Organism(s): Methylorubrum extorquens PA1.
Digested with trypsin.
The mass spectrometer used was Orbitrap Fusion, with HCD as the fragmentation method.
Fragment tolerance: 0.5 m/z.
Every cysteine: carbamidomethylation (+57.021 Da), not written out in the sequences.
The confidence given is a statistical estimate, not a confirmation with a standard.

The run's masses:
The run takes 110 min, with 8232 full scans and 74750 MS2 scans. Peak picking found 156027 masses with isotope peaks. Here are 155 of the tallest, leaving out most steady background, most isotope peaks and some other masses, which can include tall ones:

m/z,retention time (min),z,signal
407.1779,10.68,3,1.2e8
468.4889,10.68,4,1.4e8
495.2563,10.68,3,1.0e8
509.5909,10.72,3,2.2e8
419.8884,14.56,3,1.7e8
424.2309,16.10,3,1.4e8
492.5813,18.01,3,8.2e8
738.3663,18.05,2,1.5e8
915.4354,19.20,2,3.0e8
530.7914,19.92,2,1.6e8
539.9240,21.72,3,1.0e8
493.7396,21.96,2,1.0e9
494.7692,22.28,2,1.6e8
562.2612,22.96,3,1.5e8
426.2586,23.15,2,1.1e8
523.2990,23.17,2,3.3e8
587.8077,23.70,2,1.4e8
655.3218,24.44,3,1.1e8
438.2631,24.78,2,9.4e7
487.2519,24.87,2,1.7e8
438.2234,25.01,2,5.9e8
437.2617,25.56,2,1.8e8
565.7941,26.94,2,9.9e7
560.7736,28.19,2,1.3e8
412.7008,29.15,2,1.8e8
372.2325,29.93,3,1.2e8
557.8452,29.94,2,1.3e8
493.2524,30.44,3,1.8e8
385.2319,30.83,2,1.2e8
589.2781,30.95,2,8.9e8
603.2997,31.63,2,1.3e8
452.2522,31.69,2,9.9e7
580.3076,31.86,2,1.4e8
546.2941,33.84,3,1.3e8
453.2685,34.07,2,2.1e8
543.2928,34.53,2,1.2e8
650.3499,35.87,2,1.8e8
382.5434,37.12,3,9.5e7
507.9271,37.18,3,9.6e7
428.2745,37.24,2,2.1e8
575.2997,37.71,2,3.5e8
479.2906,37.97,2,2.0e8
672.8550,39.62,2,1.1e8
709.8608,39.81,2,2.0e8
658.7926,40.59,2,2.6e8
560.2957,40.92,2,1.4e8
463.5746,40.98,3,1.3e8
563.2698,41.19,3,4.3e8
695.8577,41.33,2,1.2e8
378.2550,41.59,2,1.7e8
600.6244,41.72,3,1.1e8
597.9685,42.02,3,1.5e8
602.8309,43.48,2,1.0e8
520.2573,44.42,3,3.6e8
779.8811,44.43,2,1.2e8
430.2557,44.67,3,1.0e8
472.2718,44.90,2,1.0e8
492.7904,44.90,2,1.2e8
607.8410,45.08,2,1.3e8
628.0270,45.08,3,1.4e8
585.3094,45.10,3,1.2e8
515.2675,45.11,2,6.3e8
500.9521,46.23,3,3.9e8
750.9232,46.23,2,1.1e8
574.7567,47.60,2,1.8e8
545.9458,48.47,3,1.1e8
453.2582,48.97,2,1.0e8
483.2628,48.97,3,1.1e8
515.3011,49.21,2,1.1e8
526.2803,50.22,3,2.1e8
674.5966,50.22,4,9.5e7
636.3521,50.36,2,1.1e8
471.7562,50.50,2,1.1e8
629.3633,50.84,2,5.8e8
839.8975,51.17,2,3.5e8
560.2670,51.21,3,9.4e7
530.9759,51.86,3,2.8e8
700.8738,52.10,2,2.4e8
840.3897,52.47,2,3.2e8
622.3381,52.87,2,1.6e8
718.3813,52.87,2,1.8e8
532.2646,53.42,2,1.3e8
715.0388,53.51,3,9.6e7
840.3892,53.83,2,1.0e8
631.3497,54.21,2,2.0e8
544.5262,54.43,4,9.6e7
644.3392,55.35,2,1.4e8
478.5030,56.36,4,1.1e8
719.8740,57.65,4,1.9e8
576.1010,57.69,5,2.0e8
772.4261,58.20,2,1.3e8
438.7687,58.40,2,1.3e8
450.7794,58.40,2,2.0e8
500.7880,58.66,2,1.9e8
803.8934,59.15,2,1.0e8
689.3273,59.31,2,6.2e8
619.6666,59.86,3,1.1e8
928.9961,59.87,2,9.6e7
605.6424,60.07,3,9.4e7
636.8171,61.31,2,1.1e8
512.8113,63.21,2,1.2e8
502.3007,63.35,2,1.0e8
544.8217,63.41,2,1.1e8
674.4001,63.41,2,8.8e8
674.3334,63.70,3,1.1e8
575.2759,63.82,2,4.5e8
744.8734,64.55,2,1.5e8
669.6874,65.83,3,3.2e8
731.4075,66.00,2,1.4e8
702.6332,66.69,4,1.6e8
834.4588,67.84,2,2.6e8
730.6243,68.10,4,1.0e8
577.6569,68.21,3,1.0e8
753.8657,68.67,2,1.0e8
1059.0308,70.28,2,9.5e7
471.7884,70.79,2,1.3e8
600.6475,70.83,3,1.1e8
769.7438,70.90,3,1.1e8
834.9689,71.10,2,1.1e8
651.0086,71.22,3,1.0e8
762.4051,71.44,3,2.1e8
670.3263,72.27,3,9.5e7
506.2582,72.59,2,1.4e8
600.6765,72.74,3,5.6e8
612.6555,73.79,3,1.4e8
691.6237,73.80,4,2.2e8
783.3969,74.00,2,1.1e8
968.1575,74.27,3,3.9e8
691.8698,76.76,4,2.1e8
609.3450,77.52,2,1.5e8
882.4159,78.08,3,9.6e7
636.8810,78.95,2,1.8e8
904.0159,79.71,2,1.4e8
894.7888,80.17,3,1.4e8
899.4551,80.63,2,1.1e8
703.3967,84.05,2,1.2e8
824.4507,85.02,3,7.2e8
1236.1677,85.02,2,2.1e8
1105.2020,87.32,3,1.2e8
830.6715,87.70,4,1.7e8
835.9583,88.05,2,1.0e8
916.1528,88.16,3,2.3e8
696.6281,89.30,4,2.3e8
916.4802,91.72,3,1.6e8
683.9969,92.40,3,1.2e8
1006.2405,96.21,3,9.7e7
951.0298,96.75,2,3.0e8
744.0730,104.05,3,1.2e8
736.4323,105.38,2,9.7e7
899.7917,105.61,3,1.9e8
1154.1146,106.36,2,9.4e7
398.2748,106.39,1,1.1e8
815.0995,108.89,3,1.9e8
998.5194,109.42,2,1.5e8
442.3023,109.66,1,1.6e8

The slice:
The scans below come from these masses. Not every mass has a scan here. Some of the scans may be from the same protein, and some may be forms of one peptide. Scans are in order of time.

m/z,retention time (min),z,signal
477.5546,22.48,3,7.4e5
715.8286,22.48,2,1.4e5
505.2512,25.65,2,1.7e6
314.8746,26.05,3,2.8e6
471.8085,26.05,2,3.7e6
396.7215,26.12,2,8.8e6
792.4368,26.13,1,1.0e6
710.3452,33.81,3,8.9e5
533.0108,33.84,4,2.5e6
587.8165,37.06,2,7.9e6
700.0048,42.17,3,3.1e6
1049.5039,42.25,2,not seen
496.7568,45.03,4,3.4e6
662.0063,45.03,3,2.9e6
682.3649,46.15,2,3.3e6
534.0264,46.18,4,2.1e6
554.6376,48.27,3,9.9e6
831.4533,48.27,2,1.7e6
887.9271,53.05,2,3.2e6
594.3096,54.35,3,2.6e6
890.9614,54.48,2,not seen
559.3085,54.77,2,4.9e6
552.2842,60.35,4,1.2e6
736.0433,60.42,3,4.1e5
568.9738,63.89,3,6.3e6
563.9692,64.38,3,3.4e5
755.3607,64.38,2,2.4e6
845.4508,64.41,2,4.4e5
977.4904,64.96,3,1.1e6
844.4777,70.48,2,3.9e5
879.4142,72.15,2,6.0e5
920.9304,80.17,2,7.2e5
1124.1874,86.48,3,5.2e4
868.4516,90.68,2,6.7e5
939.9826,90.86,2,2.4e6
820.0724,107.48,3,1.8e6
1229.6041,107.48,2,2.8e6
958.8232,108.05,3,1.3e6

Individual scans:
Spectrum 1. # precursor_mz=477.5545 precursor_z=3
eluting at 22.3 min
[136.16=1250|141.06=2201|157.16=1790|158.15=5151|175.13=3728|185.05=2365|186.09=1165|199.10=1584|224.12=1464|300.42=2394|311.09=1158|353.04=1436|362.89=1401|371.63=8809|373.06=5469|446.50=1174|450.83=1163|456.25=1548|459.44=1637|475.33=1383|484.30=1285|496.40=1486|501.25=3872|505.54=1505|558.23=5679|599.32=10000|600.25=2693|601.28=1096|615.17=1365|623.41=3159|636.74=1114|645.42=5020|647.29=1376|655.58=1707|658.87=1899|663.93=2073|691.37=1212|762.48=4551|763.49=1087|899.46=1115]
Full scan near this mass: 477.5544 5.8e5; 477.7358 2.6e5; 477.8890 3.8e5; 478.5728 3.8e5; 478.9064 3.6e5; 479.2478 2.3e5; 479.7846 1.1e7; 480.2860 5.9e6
Ion assignments: 136.16 Y immonium, 157.16 y1-H2O, 158.15 a2, 175.13 y1, 373.06 y3, 456.25 b8-H2O²⁺, 484.30 y4-H2O, 558.23 y9²⁺, 599.32 y5, 600.25 y5 13C, 623.41 y10²⁺, 658.87 y11²⁺, 762.48 y6, 763.49 y6 13C, 899.46 y7
Top hit: NAMNTHYPEPTR
ID confidence: 99%
Source protein: Acetolactate synthase small subunit (ilvN, A0A1S1P219, Methylorubrum extorquens)

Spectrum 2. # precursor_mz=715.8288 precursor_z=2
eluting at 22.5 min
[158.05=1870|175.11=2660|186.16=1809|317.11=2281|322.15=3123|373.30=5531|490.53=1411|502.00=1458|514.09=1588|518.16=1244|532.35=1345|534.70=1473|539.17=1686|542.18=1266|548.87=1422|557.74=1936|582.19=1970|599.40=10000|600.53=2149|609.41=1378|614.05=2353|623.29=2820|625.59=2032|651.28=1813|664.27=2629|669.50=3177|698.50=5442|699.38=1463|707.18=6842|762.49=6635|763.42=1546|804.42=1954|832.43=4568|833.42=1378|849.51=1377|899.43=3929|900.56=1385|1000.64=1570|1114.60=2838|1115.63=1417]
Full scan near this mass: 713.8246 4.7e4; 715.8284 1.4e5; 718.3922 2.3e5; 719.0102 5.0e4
The same neutral mass as scan 1, at another charge and at about the same time. Shared peaks include that scan's y1, y3, y5, y6, y7, y9²⁺ and y10²⁺.
Ion assignments: 158.05 a2 or y1-NH3, 175.11 y1, 186.16 b2, 317.11 b3, 373.30 y3, 532.35 b5, 548.87 y9-H2O²⁺, 557.74 y9²⁺, 599.40 y5, 600.53 y5 13C, 623.29 y10²⁺, 651.28 b6-H2O, 669.50 b6, 707.18 parent-H2O²⁺, 762.49 y6, 763.42 y6 13C, 804.42 a7, 832.43 b7, 833.42 b7 13C, 899.43 y7, 900.56 y7 13C, 1000.64 y8, 1114.60 y9, 1115.63 y9 13C
Top hit: NAMNTHYPEPTR
ID confidence: 99%
Source protein: Acetolactate synthase small subunit (ilvN, A0A1S1P219, Methylorubrum extorquens)

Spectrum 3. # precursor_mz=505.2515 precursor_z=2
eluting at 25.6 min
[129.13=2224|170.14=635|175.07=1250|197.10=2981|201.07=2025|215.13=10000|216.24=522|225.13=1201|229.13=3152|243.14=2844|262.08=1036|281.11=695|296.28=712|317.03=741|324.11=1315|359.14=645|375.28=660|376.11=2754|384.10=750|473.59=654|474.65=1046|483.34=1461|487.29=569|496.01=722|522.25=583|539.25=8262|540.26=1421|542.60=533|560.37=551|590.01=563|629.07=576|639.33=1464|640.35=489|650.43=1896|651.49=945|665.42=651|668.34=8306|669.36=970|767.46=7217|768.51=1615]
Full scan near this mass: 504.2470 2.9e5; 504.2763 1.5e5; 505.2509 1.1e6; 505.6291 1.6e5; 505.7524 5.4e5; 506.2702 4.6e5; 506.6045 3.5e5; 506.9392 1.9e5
Ion assignments: 175.07 y1, 215.13 a2, 225.13 b2-H2O, 243.14 b2, 262.08 y2, 324.11 b3-H2O, 359.14 y3-NH3, 376.11 y3, 384.10 y6²⁺, 522.25 y4-NH3, 539.25 y4, 540.26 y4 13C, 668.34 y5, 669.36 y5 13C, 767.46 y6, 768.51 y6 13C
Top hit: EIVEYNSR
ID confidence: 99%
Source protein: Putative L,D-transpeptidase catalytic domain (YkuD) (TK0001_3329, A0A2N9ARH6, Methylorubrum extorquens)

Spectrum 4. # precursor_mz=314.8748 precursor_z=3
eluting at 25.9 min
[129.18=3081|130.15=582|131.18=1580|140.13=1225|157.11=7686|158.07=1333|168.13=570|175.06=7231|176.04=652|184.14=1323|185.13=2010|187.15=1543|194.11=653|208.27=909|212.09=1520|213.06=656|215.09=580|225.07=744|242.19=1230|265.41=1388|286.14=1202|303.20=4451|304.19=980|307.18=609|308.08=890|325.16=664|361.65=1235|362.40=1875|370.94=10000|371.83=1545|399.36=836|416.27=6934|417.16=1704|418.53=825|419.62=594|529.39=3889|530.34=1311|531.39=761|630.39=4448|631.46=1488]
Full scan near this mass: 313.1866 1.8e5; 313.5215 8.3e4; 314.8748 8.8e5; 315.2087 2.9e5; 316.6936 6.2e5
Ion assignments: 157.11 a2 or y1-H2O, 175.06 y1, 185.13 b2, 265.41 y4²⁺, 286.14 y2-NH3, 303.20 y2, 416.27 y3, 417.16 y3 13C, 529.39 y4, 530.34 y4 13C, 630.39 y5, 631.46 y5 13C
Top hit: ALQTILKR
ID confidence: 99%
Source protein: Uncharacterized protein (BK022_25520, A0A1S1P0E1, Methylorubrum extorquens)

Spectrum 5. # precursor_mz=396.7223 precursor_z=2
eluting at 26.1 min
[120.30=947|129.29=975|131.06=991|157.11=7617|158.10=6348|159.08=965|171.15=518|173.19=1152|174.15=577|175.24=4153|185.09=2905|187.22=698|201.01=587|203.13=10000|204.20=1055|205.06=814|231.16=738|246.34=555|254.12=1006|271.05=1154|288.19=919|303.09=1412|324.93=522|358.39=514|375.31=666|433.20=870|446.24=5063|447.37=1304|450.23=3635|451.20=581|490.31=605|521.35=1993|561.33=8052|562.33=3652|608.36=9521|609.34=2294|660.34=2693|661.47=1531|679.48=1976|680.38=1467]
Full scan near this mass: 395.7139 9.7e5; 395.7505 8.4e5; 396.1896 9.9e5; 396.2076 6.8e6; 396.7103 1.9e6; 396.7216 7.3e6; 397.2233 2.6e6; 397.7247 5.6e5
Ion assignments: 120.30 F immonium, 157.11 a2 or y1-H2O, 175.24 y1, 185.09 b2, 246.34 y2, 254.12 b3-H2O, 303.09 y3, 433.20 y4-NH3, 450.23 y4, 451.20 y4 13C, 490.31 b5, 521.35 y5, 608.36 y6, 609.34 y6 13C, 679.48 y7
Top hit: LASAFGAR
ID confidence: 99%
Source protein: Acetolactate synthase small subunit (ilvN, A0A1S1P219, Methylorubrum extorquens)

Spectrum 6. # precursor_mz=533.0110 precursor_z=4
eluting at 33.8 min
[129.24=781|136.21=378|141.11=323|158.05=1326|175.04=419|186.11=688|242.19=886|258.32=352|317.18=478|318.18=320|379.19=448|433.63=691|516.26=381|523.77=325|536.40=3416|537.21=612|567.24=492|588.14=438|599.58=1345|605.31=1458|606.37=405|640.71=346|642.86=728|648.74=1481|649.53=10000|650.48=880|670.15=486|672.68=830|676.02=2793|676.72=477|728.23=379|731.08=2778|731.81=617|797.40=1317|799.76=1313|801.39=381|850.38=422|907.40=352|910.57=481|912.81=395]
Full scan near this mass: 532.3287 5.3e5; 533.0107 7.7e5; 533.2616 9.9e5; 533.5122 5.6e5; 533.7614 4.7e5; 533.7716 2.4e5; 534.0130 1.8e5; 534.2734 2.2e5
Against scan 2, the neutral mass is about 698.37 Da heavier. Shared peaks include that scan's b2, b3 and y1.
Ion assignments: 136.21 Y immonium, 158.05 a2 or y1-NH3, 175.04 y1, 186.11 b2, 317.18 b3, 536.40 y9²⁺, 605.31 y15³⁺, 648.74 y16³⁺, 649.53 y11²⁺, 672.68 y17³⁺, 731.08 y12²⁺, 799.76 y13²⁺
Top hit: NAMNTHYPEPTRIESVNR
ID confidence: 99%
Source protein: Acetolactate synthase small subunit (ilvN, A0A1S1P219, Methylorubrum extorquens)

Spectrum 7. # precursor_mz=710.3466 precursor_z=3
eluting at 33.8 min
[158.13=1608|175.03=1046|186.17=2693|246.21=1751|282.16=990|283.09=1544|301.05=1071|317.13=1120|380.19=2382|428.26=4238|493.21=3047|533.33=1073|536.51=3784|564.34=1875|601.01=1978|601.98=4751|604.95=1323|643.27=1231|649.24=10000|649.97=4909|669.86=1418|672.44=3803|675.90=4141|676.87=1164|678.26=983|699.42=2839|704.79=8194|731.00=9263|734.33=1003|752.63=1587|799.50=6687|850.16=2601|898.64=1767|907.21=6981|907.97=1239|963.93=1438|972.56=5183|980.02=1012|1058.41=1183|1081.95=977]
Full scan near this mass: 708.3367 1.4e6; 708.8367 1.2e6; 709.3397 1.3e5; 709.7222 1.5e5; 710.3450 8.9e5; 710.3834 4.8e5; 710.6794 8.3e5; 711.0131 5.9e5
Same neutral mass as scan 6, at another charge and at about the same time. Recurring here: that scan's b2, b3, y1, y9²⁺, y11²⁺, y12²⁺, y13²⁺ and y17³⁺.
Ion assignments: 158.13 a2 or y1-NH3, 175.03 y1, 186.17 b2, 317.13 b3, 533.33 y13³⁺, 536.51 y9²⁺, 601.01 y10²⁺, 649.24 y11²⁺, 672.44 y17³⁺, 699.42 y6-H2O, 704.79 parent-H2O³⁺, 731.00 y12²⁺, 799.50 y13²⁺, 850.16 y14²⁺, 907.21 y15²⁺, 972.56 y16²⁺, 1058.41 b9
Top hit: NAMNTHYPEPTRIESVNR
ID confidence: 99%
Source protein: Acetolactate synthase small subunit (ilvN, A0A1S1P219, Methylorubrum extorquens)

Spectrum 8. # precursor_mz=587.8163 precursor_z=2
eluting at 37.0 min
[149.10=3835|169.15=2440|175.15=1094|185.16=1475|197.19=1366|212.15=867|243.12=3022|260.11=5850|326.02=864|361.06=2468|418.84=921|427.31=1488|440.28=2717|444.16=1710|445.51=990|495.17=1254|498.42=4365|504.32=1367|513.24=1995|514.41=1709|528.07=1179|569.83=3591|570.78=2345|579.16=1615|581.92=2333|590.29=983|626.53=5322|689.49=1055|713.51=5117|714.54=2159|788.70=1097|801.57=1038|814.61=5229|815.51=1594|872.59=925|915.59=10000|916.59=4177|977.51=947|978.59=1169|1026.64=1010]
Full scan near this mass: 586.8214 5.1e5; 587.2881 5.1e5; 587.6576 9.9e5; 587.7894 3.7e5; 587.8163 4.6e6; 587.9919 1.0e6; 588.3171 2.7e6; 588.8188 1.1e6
Ion assignments: 175.15 y1, 243.12 b2-NH3, 260.11 b2, 361.06 b3, 444.16 b4-H2O, 498.42 y4, 579.16 parent-H2O²⁺, 626.53 y6, 713.51 y7, 714.54 y7 13C, 814.61 y8, 815.51 y8 13C, 915.59 y9, 916.59 y9 13C, 1026.64 y10-NH3
Top hit: MQTTSGAPILR
ID confidence: 99%
Source protein: Uncharacterized protein (BK022_25520, A0A1S1P0E1, Methylorubrum extorquens)

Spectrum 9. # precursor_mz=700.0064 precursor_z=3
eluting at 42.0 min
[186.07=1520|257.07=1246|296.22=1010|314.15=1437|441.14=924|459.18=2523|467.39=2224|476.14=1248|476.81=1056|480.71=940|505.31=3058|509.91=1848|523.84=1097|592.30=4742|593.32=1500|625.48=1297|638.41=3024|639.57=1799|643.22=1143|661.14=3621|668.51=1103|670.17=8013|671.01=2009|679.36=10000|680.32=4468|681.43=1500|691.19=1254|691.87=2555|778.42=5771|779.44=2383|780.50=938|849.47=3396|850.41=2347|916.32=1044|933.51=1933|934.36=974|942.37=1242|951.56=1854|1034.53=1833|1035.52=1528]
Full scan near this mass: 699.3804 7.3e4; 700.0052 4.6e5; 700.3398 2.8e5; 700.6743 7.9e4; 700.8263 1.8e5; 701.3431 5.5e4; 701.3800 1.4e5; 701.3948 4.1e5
Ion assignments: 505.31 y4, 523.84 b10-H2O²⁺, 592.30 y5, 593.32 y5 13C, 625.48 b12²⁺, 638.41 b6, 661.14 b13²⁺, 679.36 y6, 680.32 y6 13C, 778.42 y7, 779.44 y7 13C, 849.47 y8, 933.51 b9-H2O, 934.36 b9-H2O 13C, 951.56 b9, 1034.53 y10, 1035.52 y10 13C
Top hit: IHGSNEPDTIGQAVSSGCIR
ID confidence: 90%
Source protein: Putative L,D-transpeptidase catalytic domain (YkuD) (TK0001_3329, A0A2N9ARH6, Methylorubrum extorquens)

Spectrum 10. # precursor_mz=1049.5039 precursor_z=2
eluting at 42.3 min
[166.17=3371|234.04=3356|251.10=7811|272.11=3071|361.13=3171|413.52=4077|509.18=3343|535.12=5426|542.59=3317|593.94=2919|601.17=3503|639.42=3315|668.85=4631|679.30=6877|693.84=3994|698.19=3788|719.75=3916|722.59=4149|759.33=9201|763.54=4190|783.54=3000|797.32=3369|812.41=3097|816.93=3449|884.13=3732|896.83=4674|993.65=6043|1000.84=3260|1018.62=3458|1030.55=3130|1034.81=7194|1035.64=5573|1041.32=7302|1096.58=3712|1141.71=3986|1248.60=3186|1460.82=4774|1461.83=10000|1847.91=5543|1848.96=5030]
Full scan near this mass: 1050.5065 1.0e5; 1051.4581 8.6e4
Ion assignments: 251.10 b2, 509.18 b5, 679.30 y6, 1034.81 y10, 1035.64 y10 13C, 1248.60 y12, 1460.82 y14, 1847.91 y18, 1848.96 y18 13C
Top hit: IHGSNEPDTIGQAVSSGCIR
ID confidence: 90%
Source protein: Putative L,D-transpeptidase catalytic domain (YkuD) (TK0001_3329, A0A2N9ARH6, Methylorubrum extorquens)

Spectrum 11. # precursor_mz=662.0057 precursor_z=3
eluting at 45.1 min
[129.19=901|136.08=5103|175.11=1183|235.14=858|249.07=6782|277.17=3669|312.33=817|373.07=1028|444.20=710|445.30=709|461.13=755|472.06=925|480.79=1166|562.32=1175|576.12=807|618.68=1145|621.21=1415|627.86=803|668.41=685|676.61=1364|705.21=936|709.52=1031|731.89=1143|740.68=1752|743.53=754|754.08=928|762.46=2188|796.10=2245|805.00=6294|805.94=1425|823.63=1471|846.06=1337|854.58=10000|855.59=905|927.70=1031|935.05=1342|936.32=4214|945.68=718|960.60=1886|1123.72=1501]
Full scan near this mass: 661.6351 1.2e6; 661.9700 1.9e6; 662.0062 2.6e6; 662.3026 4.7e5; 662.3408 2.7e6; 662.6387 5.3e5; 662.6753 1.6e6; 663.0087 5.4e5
Ion assignments: 136.08 Y immonium, 175.11 y1, 249.07 a2, 277.17 b2, 312.33 y2, 480.79 y8²⁺, 562.32 y9²⁺, 676.61 y11²⁺, 709.52 y6, 740.68 y12²⁺, 796.10 y13-H2O²⁺, 805.00 y13²⁺, 823.63 y7, 854.58 y14²⁺, 936.32 y15²⁺, 960.60 y8, 1123.72 y9
Top hit: LYVEQDIYHNGQLVHR
ID confidence: 99%
Source protein: Uncharacterized protein (BK022_25520, A0A1S1P0E1, Methylorubrum extorquens)

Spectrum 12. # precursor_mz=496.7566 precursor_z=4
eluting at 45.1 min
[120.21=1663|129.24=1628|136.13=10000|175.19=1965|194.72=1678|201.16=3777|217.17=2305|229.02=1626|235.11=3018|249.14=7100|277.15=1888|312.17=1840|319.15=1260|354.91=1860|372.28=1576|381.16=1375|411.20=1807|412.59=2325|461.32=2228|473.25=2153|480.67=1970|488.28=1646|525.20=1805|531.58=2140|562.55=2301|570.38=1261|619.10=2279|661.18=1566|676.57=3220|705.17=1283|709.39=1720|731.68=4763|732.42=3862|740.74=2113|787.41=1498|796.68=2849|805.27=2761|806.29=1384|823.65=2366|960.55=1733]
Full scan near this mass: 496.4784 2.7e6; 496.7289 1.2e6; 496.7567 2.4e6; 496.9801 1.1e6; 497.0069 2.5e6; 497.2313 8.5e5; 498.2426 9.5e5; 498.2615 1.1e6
Same neutral mass as scan 11, at another charge and at about the same time. Recurring here: scan 11's y1, y2, y6, y8, y8²⁺, y9²⁺, y11²⁺ and y12²⁺.
Ion assignments: 136.13 Y immonium, 175.19 y1, 249.14 a2, 277.15 b2, 312.17 y2, 411.20 y3, 480.67 y8²⁺, 562.55 y9²⁺, 619.10 y10²⁺, 676.57 y11²⁺, 709.39 y6, 740.74 y12²⁺, 787.41 b13²⁺, 960.55 y8
Top hit: LYVEQDIYHNGQLVHR
ID confidence: 99%
Source protein: Uncharacterized protein (BK022_25520, A0A1S1P0E1, Methylorubrum extorquens)

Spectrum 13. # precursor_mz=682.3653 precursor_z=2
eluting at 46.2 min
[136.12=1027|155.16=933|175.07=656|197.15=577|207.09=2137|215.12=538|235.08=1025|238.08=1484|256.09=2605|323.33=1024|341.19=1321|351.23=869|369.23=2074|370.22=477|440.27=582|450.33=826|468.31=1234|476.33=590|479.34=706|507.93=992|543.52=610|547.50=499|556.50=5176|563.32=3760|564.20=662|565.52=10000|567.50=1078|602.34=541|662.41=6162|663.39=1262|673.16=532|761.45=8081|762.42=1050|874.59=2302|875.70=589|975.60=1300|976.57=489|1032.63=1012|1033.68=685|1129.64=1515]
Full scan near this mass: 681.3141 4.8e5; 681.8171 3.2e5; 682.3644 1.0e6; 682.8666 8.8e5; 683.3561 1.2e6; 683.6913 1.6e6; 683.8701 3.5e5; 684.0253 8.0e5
Ion assignments: 175.07 y1, 207.09 a2, 235.08 b2, 476.33 y4, 479.34 y9-H2O²⁺, 507.93 y10-H2O²⁺, 556.50 y11-H2O²⁺, 563.32 y5, 564.20 y5 13C, 565.52 y11²⁺, 662.41 y6, 663.39 y6 13C, 761.45 y7, 762.42 y7 13C, 874.59 y8, 875.70 y8 13C, 975.60 y9, 976.57 y9 13C, 1032.63 y10, 1033.68 y10 13C, 1129.64 y11
Top hit: YAPGTIVVSTAER
ID confidence: 99%
Source protein: Putative L,D-transpeptidase catalytic domain (YkuD) (TK0001_3329, A0A2N9ARH6, Methylorubrum extorquens)

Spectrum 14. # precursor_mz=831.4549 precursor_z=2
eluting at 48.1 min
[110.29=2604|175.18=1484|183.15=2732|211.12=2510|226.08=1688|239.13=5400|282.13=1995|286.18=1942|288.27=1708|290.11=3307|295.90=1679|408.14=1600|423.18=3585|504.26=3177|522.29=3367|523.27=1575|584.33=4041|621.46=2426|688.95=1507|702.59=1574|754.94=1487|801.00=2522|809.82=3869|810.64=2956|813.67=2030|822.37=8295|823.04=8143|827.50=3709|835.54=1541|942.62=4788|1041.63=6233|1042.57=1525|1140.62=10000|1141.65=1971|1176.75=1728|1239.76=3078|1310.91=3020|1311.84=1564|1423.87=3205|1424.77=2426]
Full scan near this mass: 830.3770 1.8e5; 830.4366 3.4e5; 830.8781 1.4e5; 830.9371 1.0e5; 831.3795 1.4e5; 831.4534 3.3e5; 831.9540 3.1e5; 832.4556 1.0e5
Ion assignments: 175.18 y1, 211.12 a2, 239.13 b2, 423.18 b4, 504.26 b5-H2O, 522.29 b5, 523.27 b5 13C, 584.33 y6, 621.46 b6, 702.59 b7-H2O, 822.37 parent-H2O²⁺, 827.50 y8, 835.54 b8, 942.62 y9, 1041.63 y10, 1042.57 y10 13C, 1140.62 y11, 1141.65 y11 13C, 1239.76 y12, 1310.91 y13, 1311.84 y13 13C, 1423.87 y14, 1424.77 y14 13C
Top hit: HTLAVVVDNEPGALAR
ID confidence: 99%
Source protein: Acetolactate synthase small subunit (ilvN, A0A1S1P219, Methylorubrum extorquens)

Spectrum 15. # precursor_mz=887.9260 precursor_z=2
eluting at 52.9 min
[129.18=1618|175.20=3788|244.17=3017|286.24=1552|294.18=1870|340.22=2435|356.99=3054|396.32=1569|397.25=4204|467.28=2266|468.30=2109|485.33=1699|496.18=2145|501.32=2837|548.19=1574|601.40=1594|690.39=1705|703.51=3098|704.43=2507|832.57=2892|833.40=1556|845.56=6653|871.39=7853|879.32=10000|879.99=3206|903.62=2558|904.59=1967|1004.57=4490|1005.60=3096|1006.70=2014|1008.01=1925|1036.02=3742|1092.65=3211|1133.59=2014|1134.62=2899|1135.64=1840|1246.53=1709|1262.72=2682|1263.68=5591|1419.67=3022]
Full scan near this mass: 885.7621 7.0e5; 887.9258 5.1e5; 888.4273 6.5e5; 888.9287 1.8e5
Ion assignments: 175.20 y1, 244.17 b2, 340.22 b3-NH3, 356.99 b3, 396.32 b4-H2O, 397.25 b4-NH3, 485.33 a5, 496.18 b5-NH3, 501.32 y4, 703.51 y6, 832.57 y7, 833.40 y7 13C, 879.32 parent-H2O²⁺, 903.62 y8, 1004.57 y9, 1005.60 y9 13C, 1133.59 y10, 1246.53 a12, 1262.72 y11
Top hit: QDLGVEETAESDNIVR
ID confidence: 99%
Source protein: Uncharacterized protein (BK022_25520, A0A1S1P0E1, Methylorubrum extorquens)

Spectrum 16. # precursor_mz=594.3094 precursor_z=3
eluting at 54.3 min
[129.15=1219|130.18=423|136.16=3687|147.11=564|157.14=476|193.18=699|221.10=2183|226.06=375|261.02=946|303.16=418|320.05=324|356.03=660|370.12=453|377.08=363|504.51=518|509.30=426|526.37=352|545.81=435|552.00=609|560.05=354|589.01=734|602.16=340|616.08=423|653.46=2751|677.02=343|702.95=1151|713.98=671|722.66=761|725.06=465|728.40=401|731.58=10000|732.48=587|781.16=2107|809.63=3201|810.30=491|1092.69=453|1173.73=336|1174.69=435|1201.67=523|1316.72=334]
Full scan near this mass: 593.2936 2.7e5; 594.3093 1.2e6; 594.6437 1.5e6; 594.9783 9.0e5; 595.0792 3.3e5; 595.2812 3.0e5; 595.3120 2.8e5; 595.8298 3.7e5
Ion assignments: 129.15 y1-H2O, 136.16 Y immonium, 147.11 y1, 193.18 a2, 221.10 b2, 261.02 y2, 320.05 b3, 377.08 b4, 653.46 y12²⁺, 731.58 y14²⁺, 781.16 y15²⁺, 809.63 y16²⁺, 1092.69 y10
Top hit: YGVGVGRPGFTWSGVNK
ID confidence: 99%
Source protein: Putative L,D-transpeptidase catalytic domain (YkuD) (TK0001_3329, A0A2N9ARH6, Methylorubrum extorquens)

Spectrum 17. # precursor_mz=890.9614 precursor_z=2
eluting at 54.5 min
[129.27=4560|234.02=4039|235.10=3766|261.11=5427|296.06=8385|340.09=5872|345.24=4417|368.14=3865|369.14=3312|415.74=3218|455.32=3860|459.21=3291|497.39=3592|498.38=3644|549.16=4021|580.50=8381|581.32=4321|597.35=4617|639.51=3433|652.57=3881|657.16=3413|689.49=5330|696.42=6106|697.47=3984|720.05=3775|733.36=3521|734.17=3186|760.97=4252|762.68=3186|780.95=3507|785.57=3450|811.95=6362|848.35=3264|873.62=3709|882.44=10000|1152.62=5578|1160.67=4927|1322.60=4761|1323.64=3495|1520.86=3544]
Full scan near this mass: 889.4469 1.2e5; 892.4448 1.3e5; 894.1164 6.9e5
Ion assignments: 261.11 y2, 498.38 y9²⁺, 639.51 b12²⁺, 689.49 b7, 760.97 b15²⁺, 780.95 y15²⁺, 1520.86 b15
Top hit: YGVGVGRPGFTWSGVNK
ID confidence: 90%
Source protein: Putative L,D-transpeptidase catalytic domain (YkuD) (TK0001_3329, A0A2N9ARH6, Methylorubrum extorquens)

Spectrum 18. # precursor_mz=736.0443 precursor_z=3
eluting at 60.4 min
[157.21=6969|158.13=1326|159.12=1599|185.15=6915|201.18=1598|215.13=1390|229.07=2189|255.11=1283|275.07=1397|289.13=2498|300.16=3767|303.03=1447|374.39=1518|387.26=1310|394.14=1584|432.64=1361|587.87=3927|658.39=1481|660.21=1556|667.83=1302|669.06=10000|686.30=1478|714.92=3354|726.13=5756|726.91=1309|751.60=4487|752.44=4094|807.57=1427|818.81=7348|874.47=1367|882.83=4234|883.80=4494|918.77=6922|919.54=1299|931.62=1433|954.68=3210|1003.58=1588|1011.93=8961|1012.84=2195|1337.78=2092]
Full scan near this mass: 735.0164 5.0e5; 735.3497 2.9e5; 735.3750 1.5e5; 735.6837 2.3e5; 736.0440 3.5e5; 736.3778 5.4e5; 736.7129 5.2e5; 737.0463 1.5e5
Ion assignments: 157.21 a2, 159.12 W immonium, 185.15 b2, 275.07 y2, 300.16 b3, 669.06 y12²⁺, 686.30 y6, 818.81 y14²⁺, 882.83 y15²⁺, 918.77 y16²⁺, 1011.93 y18²⁺
Top hit: ALDAAEWIGPHDDEKLGLQK
ID confidence: 90%
Source protein: TRAP transporter substrate-binding protein (KEC54_14330, A0AAX3W8Q1, Methylorubrum extorquens)

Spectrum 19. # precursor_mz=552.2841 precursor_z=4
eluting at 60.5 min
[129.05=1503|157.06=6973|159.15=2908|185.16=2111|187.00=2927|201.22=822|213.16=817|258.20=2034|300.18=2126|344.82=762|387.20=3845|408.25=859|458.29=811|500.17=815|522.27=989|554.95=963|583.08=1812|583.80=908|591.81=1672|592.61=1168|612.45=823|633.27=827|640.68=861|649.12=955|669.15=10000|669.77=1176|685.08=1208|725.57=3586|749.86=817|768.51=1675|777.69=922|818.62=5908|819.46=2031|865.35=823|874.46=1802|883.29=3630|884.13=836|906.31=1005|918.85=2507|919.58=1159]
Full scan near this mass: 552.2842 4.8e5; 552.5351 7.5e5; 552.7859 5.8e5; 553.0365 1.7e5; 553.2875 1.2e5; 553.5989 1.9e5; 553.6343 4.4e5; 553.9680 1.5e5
The same neutral mass as scan 18, at another charge and at about the same time. The peaks in common include scan 18's b2, b3, y12²⁺, y14²⁺, y15²⁺ and y16²⁺.
Ion assignments: 157.06 a2, 159.15 W immonium, 185.16 b2, 258.20 y2-NH3, 300.18 b3, 408.25 y7²⁺, 591.81 y10²⁺, 640.68 y11²⁺, 669.15 y12²⁺, 725.57 y13²⁺, 818.62 y14²⁺, 883.29 y15²⁺, 918.85 y16²⁺
Top hit: ALDAAEWIGPHDDEKLGLQK
ID confidence: 99%
Source protein: TRAP transporter substrate-binding protein (KEC54_14330, A0AAX3W8Q1, Methylorubrum extorquens)

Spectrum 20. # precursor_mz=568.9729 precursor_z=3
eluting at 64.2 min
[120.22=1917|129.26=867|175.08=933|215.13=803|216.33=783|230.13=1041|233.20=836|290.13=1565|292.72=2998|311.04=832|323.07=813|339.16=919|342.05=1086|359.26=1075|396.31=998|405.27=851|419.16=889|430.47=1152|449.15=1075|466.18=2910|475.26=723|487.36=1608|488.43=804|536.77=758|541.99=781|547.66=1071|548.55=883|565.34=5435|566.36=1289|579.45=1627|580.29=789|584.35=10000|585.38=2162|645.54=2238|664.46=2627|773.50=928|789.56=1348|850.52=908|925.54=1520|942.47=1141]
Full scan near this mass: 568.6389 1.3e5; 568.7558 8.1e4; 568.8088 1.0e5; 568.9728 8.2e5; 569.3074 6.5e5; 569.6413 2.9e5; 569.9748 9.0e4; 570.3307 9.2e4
Compared with scan 14, this peptide measures about 43.00 Da heavier. Recurring here: that scan's y1, y6 and y9. Moved by the same mass: that scan's b4 to 466.18, b5 to 565.34, b6 to 664.46.
Ion assignments: 175.08 y1, 292.72 y6²⁺, 359.26 y3, 405.27 y8-H2O²⁺, 466.18 b4, 487.36 y5, 565.34 b5, 584.35 y6, 585.38 y6 13C, 664.46 b6, 942.47 y9
Top hit: [Carbamyl]-HTLAVVVDNEPGALAR
ID confidence: 85%
Also possible: none of these (15%)
Source protein: Acetolactate synthase small subunit (ilvN, A0A1S1P219, Methylorubrum extorquens)

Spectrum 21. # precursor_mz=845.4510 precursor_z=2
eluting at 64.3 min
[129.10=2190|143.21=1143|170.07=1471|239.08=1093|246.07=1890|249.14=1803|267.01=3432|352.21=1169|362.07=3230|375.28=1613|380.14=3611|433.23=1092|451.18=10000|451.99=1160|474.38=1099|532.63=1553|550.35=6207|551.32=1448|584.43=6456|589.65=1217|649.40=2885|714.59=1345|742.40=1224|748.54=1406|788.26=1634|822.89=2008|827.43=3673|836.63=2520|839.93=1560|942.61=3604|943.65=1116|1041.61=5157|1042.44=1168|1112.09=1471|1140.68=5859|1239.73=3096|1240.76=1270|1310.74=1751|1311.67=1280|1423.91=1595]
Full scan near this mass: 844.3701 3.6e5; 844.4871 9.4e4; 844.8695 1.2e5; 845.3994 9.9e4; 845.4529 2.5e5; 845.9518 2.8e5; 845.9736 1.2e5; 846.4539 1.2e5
Compared with scan 14, this peptide measures about 27.99 Da heavier. Shared peaks include that scan's y6, y8, y9, y10, y11, y12, y13 and y14. Moved by the same mass: scan 14's b2 to 267.01, b4 to 451.18, b5 to 550.35, b6 to 649.40.
Ion assignments: 239.08 a2, 246.07 y2, 249.14 b2-H2O, 267.01 b2, 352.21 a3, 362.07 b3-H2O, 380.14 b3, 433.23 b4-H2O, 451.18 b4, 451.99 b4 13C, 550.35 b5, 551.32 b5 13C, 584.43 y6, 649.40 b6, 748.54 b7, 827.43 y8, 836.63 parent-H2O²⁺, 942.61 y9, 943.65 y9 13C, 1041.61 y10, 1042.44 y10 13C, 1140.68 y11, 1239.73 y12, 1240.76 y12 13C, 1310.74 y13, 1311.67 y13 13C, 1423.91 y14
Top hit: [Formyl]-HTLAVVVDNEPGALAR
ID confidence: 90%
Source protein: Acetolactate synthase small subunit (ilvN, A0A1S1P219, Methylorubrum extorquens)

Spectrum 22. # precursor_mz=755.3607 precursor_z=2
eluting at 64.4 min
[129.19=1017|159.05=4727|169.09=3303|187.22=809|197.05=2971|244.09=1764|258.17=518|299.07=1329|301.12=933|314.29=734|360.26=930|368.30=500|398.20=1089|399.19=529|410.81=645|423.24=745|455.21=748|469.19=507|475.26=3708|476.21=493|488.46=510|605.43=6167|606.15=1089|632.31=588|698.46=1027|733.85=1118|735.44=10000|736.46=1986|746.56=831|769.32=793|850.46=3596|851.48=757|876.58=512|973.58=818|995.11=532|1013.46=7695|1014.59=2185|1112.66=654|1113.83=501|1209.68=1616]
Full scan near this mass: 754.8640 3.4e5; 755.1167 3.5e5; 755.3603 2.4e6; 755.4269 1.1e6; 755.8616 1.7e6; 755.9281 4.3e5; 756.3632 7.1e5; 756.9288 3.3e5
Ion assignments: 159.05 W immonium, 301.12 b3, 368.30 y6²⁺, 398.20 b4, 469.19 a5, 475.26 y4, 476.21 y4 13C, 605.43 y10²⁺, 632.31 a6, 698.46 y11²⁺, 735.44 y6, 736.46 y6 13C, 746.56 parent-H2O²⁺, 850.46 y7, 851.48 y7 13C, 1013.46 y8, 1014.59 y8 13C, 1112.66 y9, 1113.83 y9 13C, 1209.68 y10
Top hit: GGWPVYDPYATQR
ID confidence: 99%
Source protein: Putative L,D-transpeptidase catalytic domain (YkuD) (TK0001_3329, A0A2N9ARH6, Methylorubrum extorquens)

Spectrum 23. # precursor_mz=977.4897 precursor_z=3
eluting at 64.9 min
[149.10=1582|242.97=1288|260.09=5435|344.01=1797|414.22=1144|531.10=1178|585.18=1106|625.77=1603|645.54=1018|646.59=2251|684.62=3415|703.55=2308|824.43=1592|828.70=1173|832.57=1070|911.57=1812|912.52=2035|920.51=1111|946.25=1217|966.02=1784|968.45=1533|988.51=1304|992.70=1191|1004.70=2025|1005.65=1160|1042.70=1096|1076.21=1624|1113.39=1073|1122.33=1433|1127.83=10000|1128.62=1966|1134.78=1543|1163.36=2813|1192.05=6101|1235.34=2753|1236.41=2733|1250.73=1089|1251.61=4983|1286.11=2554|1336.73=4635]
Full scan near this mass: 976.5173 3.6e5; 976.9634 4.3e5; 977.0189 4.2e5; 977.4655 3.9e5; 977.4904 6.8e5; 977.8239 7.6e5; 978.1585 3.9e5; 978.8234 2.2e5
Compared with scan 15, the neutral mass is about 1155.61 Da heavier. Shared peaks include scan 15's y6, y7 and y9.
Ion assignments: 260.09 b2, 703.55 y6, 832.57 y7, 966.02 y17²⁺, 1004.70 y9, 1005.65 y9 13C, 1127.83 y20²⁺, 1163.36 y21²⁺, 1192.05 y22²⁺, 1235.34 y23²⁺, 1286.11 y24²⁺
Top hit: MQTTSGAPILRQDLGVEETAESDNIVR
ID confidence: 90%
Source protein: Uncharacterized protein (BK022_25520, A0A1S1P0E1, Methylorubrum extorquens)

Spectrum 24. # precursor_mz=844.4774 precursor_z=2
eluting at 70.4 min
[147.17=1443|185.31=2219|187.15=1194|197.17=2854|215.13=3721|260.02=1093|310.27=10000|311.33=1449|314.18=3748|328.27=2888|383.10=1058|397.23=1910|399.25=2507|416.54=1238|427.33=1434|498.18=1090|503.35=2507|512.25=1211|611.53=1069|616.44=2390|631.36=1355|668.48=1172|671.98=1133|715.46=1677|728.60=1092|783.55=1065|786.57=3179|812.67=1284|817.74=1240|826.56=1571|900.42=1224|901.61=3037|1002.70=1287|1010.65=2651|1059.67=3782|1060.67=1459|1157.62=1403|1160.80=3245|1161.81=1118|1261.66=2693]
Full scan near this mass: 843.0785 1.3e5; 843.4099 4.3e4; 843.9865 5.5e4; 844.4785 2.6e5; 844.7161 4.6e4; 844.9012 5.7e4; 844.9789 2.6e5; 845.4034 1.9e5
Ion assignments: 147.17 y1, 187.15 a2, 197.17 b2-H2O, 215.13 b2, 310.27 b3-H2O, 328.27 b3, 427.33 b4, 503.35 y4, 611.53 b6-H2O, 616.44 y5, 631.36 y12²⁺, 668.48 b7-H2O, 671.98 y13-H2O²⁺, 715.46 y6, 728.60 y14-H2O²⁺, 786.57 y7, 901.61 y8, 1002.70 y9, 1059.67 y10, 1060.67 y10 13C, 1160.80 y11, 1161.81 y11 13C, 1261.66 y12
Top hit: ITIVTTGTN[Deamidated]AVIDQIK
ID confidence: 95%
Source protein: Acetolactate synthase small subunit (ilvN, A0A1S1P219, Methylorubrum extorquens)

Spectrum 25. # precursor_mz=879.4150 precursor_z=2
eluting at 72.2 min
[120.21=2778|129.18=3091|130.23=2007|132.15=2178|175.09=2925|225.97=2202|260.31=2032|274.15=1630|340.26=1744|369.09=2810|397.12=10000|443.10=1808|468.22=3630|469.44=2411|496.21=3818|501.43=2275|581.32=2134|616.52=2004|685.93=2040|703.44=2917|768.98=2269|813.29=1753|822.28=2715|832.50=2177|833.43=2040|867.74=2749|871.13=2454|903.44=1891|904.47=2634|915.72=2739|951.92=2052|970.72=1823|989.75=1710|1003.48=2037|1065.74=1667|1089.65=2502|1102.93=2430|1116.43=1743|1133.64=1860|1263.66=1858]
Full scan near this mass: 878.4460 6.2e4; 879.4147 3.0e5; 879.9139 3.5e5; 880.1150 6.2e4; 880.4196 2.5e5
Compared with scan 15, the neutral mass is about 17.02 Da lighter. Recurring here: scan 15's y1, y4, y6, y7, y8 and y10. Shifted by that mass: scan 15's b3 to 340.26.
Ion assignments: 175.09 y1, 274.15 y2, 340.26 b3, 369.09 a4 or y3-H2O, 397.12 b4, 468.22 a5, 496.21 b5, 501.43 y4, 616.52 y5, 703.44 y6, 832.50 y7, 903.44 y8, 1133.64 y10
Top hit: [Gln->pyro-Glu]-QDLGVEETAESDNIVR
ID confidence: 99%
Source protein: Uncharacterized protein (BK022_25520, A0A1S1P0E1, Methylorubrum extorquens)

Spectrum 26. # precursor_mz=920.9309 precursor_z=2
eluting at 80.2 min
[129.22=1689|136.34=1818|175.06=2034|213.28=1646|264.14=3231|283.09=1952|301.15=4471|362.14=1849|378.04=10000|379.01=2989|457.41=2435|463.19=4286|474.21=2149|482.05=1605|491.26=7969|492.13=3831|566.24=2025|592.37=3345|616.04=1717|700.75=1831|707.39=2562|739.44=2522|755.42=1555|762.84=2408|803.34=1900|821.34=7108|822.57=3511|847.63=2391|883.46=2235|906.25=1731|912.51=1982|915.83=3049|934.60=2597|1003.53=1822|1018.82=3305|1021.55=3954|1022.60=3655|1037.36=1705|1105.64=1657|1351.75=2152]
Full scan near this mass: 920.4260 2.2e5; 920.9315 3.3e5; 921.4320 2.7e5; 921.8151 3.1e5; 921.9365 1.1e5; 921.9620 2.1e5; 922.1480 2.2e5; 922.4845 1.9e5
Ion assignments: 136.34 Y immonium, 175.06 y1, 264.14 b2, 378.04 b3, 379.01 b3 13C, 463.19 a4, 474.21 b4-NH3, 491.26 b4, 592.37 a5, 707.39 b6, 803.34 b7-NH3 or y7-H2O, 821.34 y7, 1003.53 b9-NH3 or y9-H2O, 1021.55 y9
Top hit: [Carbamyl]-GYNIESLTVSETEEAR
ID confidence: 40%
Also possible: none of these (60%)
Source protein: Acetolactate synthase small subunit (ilvN, A0A1S1P219, Methylorubrum extorquens), if the peptide is right

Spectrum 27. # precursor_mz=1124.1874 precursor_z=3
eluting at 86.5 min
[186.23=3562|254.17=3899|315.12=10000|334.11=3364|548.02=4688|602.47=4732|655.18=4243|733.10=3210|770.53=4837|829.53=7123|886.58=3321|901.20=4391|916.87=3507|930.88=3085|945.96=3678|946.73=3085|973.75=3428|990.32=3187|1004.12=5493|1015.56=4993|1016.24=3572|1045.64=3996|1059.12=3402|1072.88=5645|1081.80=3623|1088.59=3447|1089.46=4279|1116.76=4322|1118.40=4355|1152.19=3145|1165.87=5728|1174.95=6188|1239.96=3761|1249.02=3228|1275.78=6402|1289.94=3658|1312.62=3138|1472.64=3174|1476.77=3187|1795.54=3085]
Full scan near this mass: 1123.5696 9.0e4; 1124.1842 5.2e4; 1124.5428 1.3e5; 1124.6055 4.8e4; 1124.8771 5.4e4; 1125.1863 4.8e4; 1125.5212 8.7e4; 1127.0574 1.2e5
Ion assignments: -
Top hit: none found

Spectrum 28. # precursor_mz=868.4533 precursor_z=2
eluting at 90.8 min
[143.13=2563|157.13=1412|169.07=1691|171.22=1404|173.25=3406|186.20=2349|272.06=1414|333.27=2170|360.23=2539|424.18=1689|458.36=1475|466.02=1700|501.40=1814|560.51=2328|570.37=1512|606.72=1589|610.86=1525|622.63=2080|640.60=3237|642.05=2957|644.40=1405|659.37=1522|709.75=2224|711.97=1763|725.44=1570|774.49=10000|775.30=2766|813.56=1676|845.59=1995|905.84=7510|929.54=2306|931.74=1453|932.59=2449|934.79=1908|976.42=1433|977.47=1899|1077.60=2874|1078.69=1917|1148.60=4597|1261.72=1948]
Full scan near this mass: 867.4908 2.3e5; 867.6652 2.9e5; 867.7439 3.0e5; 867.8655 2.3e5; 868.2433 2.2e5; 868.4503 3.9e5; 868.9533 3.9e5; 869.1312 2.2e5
Ion assignments: 157.13 y1-H2O, 169.07 b2-NH3, 186.20 b2, 360.23 y3, 458.36 b5-NH3, 570.37 b6-H2O, 659.37 b7, 774.49 y7, 775.30 y7 13C, 813.56 b9-H2O, 976.42 y9, 1077.60 y10, 1078.69 y10 13C, 1148.60 y11, 1261.72 y12
Top hit: NAAFALATAMPFGLNAR
ID confidence: 99%
Source protein: TRAP transporter substrate-binding protein (KEC54_14330, A0AAX3W8Q1, Methylorubrum extorquens)

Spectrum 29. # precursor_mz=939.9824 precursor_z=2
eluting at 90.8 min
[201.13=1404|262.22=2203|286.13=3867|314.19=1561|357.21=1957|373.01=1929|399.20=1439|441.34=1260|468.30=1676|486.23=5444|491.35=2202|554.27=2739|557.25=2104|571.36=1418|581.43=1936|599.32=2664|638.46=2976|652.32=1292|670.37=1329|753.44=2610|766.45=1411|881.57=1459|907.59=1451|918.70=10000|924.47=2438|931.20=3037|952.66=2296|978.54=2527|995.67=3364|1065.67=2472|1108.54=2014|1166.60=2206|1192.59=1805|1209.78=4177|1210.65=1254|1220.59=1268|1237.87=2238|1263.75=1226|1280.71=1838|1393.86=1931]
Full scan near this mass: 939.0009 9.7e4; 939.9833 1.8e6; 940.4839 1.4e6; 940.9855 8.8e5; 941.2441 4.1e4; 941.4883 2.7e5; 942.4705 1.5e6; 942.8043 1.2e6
Ion assignments: -
Top hit: no peptide assigned

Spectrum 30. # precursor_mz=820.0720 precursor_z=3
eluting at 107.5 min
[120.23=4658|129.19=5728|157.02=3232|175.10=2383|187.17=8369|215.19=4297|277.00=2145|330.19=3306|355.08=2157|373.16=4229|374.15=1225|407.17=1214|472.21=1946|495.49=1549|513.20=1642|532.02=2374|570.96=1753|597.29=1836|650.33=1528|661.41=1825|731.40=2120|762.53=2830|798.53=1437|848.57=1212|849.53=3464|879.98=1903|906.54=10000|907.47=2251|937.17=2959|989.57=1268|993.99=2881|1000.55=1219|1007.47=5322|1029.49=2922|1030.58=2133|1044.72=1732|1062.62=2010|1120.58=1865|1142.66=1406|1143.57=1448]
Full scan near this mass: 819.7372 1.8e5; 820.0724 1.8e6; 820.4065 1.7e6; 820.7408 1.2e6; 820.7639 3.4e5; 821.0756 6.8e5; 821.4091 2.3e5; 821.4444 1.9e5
Ion assignments: 120.23 F immonium, 175.10 y1, 187.17 a2, 215.19 b2, 330.19 b3, 532.02 b10²⁺, 661.41 y5, 762.53 y6, 798.53 b8-H2O, 849.53 y7, 906.54 y8, 907.47 y8 13C, 989.57 y9-H2O, 1007.47 y9, 1029.49 y18²⁺, 1062.62 b10, 1120.58 y10, 1142.66 b21²⁺
Top hit: TLDATLNSFVFELTGSTEEIDR
ID confidence: 99%
Source protein: Acetolactate synthase small subunit (ilvN, A0A1S1P219, Methylorubrum extorquens)

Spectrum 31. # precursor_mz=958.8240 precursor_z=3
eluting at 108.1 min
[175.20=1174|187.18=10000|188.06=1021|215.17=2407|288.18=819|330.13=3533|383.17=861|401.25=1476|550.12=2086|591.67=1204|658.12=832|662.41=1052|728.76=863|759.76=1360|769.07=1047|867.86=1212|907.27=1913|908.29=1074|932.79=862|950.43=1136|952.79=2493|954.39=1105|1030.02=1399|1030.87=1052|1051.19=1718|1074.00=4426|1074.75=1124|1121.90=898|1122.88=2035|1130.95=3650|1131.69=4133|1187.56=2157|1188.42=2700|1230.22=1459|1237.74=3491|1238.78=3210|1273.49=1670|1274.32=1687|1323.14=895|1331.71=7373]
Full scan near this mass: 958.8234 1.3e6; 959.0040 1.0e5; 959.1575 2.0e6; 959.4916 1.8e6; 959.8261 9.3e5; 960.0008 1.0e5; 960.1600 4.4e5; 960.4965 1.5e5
Relative to scan 30, this peptide measures about 416.26 Da heavier. Recurring here: that scan's b2, b3 and y1. Shifted by that mass, divided by the ion's charge: scan 30's y18²⁺ to 1237.74 (y21²⁺ here).
Ion assignments: 175.20 y1, 187.18 a2, 215.17 b2, 288.18 y2, 330.13 b3, 383.17 b4-H2O, 401.25 b4, 769.07 y13²⁺, 907.27 y15²⁺, 1030.02 y17²⁺, 1074.00 y18²⁺, 1130.95 y19²⁺, 1187.56 y20²⁺, 1237.74 y21²⁺, 1273.49 y22²⁺
Top hit: TLDATLNSFVFELTGSTEEIDRFIR
ID confidence: 99%
Source protein: Acetolactate synthase small subunit (ilvN, A0A1S1P219, Methylorubrum extorquens)

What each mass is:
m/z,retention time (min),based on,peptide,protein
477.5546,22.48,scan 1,NAMNTHYPEPTR,ilvN
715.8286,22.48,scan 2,NAMNTHYPEPTR,ilvN
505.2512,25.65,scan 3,EIVEYNSR,"Putative L,D-transpeptidase catalytic domain (YkuD) (A0A2N9ARH6)"
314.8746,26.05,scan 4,ALQTILKR,Uncharacterized protein (A0A1S1P0E1)
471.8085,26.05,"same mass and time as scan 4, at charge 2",ALQTILKR,Uncharacterized protein (A0A1S1P0E1)
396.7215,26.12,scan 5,LASAFGAR,ilvN
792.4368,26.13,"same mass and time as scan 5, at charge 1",LASAFGAR,ilvN
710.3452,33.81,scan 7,NAMNTHYPEPTRIESVNR,ilvN
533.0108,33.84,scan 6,NAMNTHYPEPTRIESVNR,ilvN
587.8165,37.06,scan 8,MQTTSGAPILR,Uncharacterized protein (A0A1S1P0E1)
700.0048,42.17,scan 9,IHGSNEPDTIGQAVSSGCIR,"Putative L,D-transpeptidase catalytic domain (YkuD) (A0A2N9ARH6)"
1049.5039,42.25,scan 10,IHGSNEPDTIGQAVSSGCIR,"Putative L,D-transpeptidase catalytic domain (YkuD) (A0A2N9ARH6)"
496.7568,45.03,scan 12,LYVEQDIYHNGQLVHR,Uncharacterized protein (A0A1S1P0E1)
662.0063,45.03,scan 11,LYVEQDIYHNGQLVHR,Uncharacterized protein (A0A1S1P0E1)
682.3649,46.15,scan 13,YAPGTIVVSTAER,"Putative L,D-transpeptidase catalytic domain (YkuD) (A0A2N9ARH6)"
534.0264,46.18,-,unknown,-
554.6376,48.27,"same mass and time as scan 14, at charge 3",HTLAVVVDNEPGALAR,ilvN
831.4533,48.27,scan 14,HTLAVVVDNEPGALAR,ilvN
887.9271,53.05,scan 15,QDLGVEETAESDNIVR,Uncharacterized protein (A0A1S1P0E1)
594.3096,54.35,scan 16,YGVGVGRPGFTWSGVNK,"Putative L,D-transpeptidase catalytic domain (YkuD) (A0A2N9ARH6)"
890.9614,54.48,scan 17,YGVGVGRPGFTWSGVNK,"Putative L,D-transpeptidase catalytic domain (YkuD) (A0A2N9ARH6)"
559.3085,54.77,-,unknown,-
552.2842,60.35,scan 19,ALDAAEWIGPHDDEKLGLQK,TRAP transporter substrate-binding protein (A0AAX3W8Q1)
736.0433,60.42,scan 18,ALDAAEWIGPHDDEKLGLQK,TRAP transporter substrate-binding protein (A0AAX3W8Q1)
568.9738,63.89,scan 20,[Carbamyl]-HTLAVVVDNEPGALAR,ilvN
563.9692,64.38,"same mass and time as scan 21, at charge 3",[Formyl]-HTLAVVVDNEPGALAR,ilvN
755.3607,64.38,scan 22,GGWPVYDPYATQR,"Putative L,D-transpeptidase catalytic domain (YkuD) (A0A2N9ARH6)"
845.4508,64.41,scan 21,[Formyl]-HTLAVVVDNEPGALAR,ilvN
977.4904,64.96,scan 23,MQTTSGAPILRQDLGVEETAESDNIVR,Uncharacterized protein (A0A1S1P0E1)
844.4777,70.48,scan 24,ITIVTTGTN[Deamidated]AVIDQIK,ilvN
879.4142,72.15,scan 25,[Gln->pyro-Glu]-QDLGVEETAESDNIVR,Uncharacterized protein (A0A1S1P0E1)
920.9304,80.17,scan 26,[Carbamyl]-GYNIESLTVSETEEAR (only a guess),"ilvN, if the peptide is right"
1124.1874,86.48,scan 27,unknown,-
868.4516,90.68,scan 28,NAAFALATAMPFGLNAR,TRAP transporter substrate-binding protein (A0AAX3W8Q1)
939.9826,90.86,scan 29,unknown,-
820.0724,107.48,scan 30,TLDATLNSFVFELTGSTEEIDR,ilvN
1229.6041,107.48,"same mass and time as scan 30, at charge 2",TLDATLNSFVFELTGSTEEIDR,ilvN
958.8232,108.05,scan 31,TLDATLNSFVFELTGSTEEIDRFIR,ilvN

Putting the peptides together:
- Scans 1, 2, 5, 6, 7, 14, 20, 21, 24, 30 and 31: 7 peptides of Acetolactate synthase small subunit (ilvN, A0A1S1P219, Methylorubrum extorquens). These scans cover residues 2-35, 64-79 and 123-155 of its 180 residues. Scan 26 may belong here too.
- Scans 3, 9, 10, 13, 16, 17 and 22: 5 peptides of Putative L,D-transpeptidase catalytic domain (YkuD) (TK0001_3329, A0A2N9ARH6, Methylorubrum extorquens). These scans cover residues 44-56, 83-103, 117-133 and 182-201 of its 223 residues.
- Scans 4, 8, 11, 12, 15, 23 and 25: 5 peptides of Uncharacterized protein (BK022_25520, A0A1S1P0E1, Methylorubrum extorquens). These scans cover residues 1-27, 33-48 and 61-68 of its 71 residues.
- Scans 18, 19 and 28: 2 peptides of TRAP transporter substrate-binding protein (KEC54_14330, A0AAX3W8Q1, Methylorubrum extorquens). These scans cover residues 115-131 and 219-238 of its 373 residues.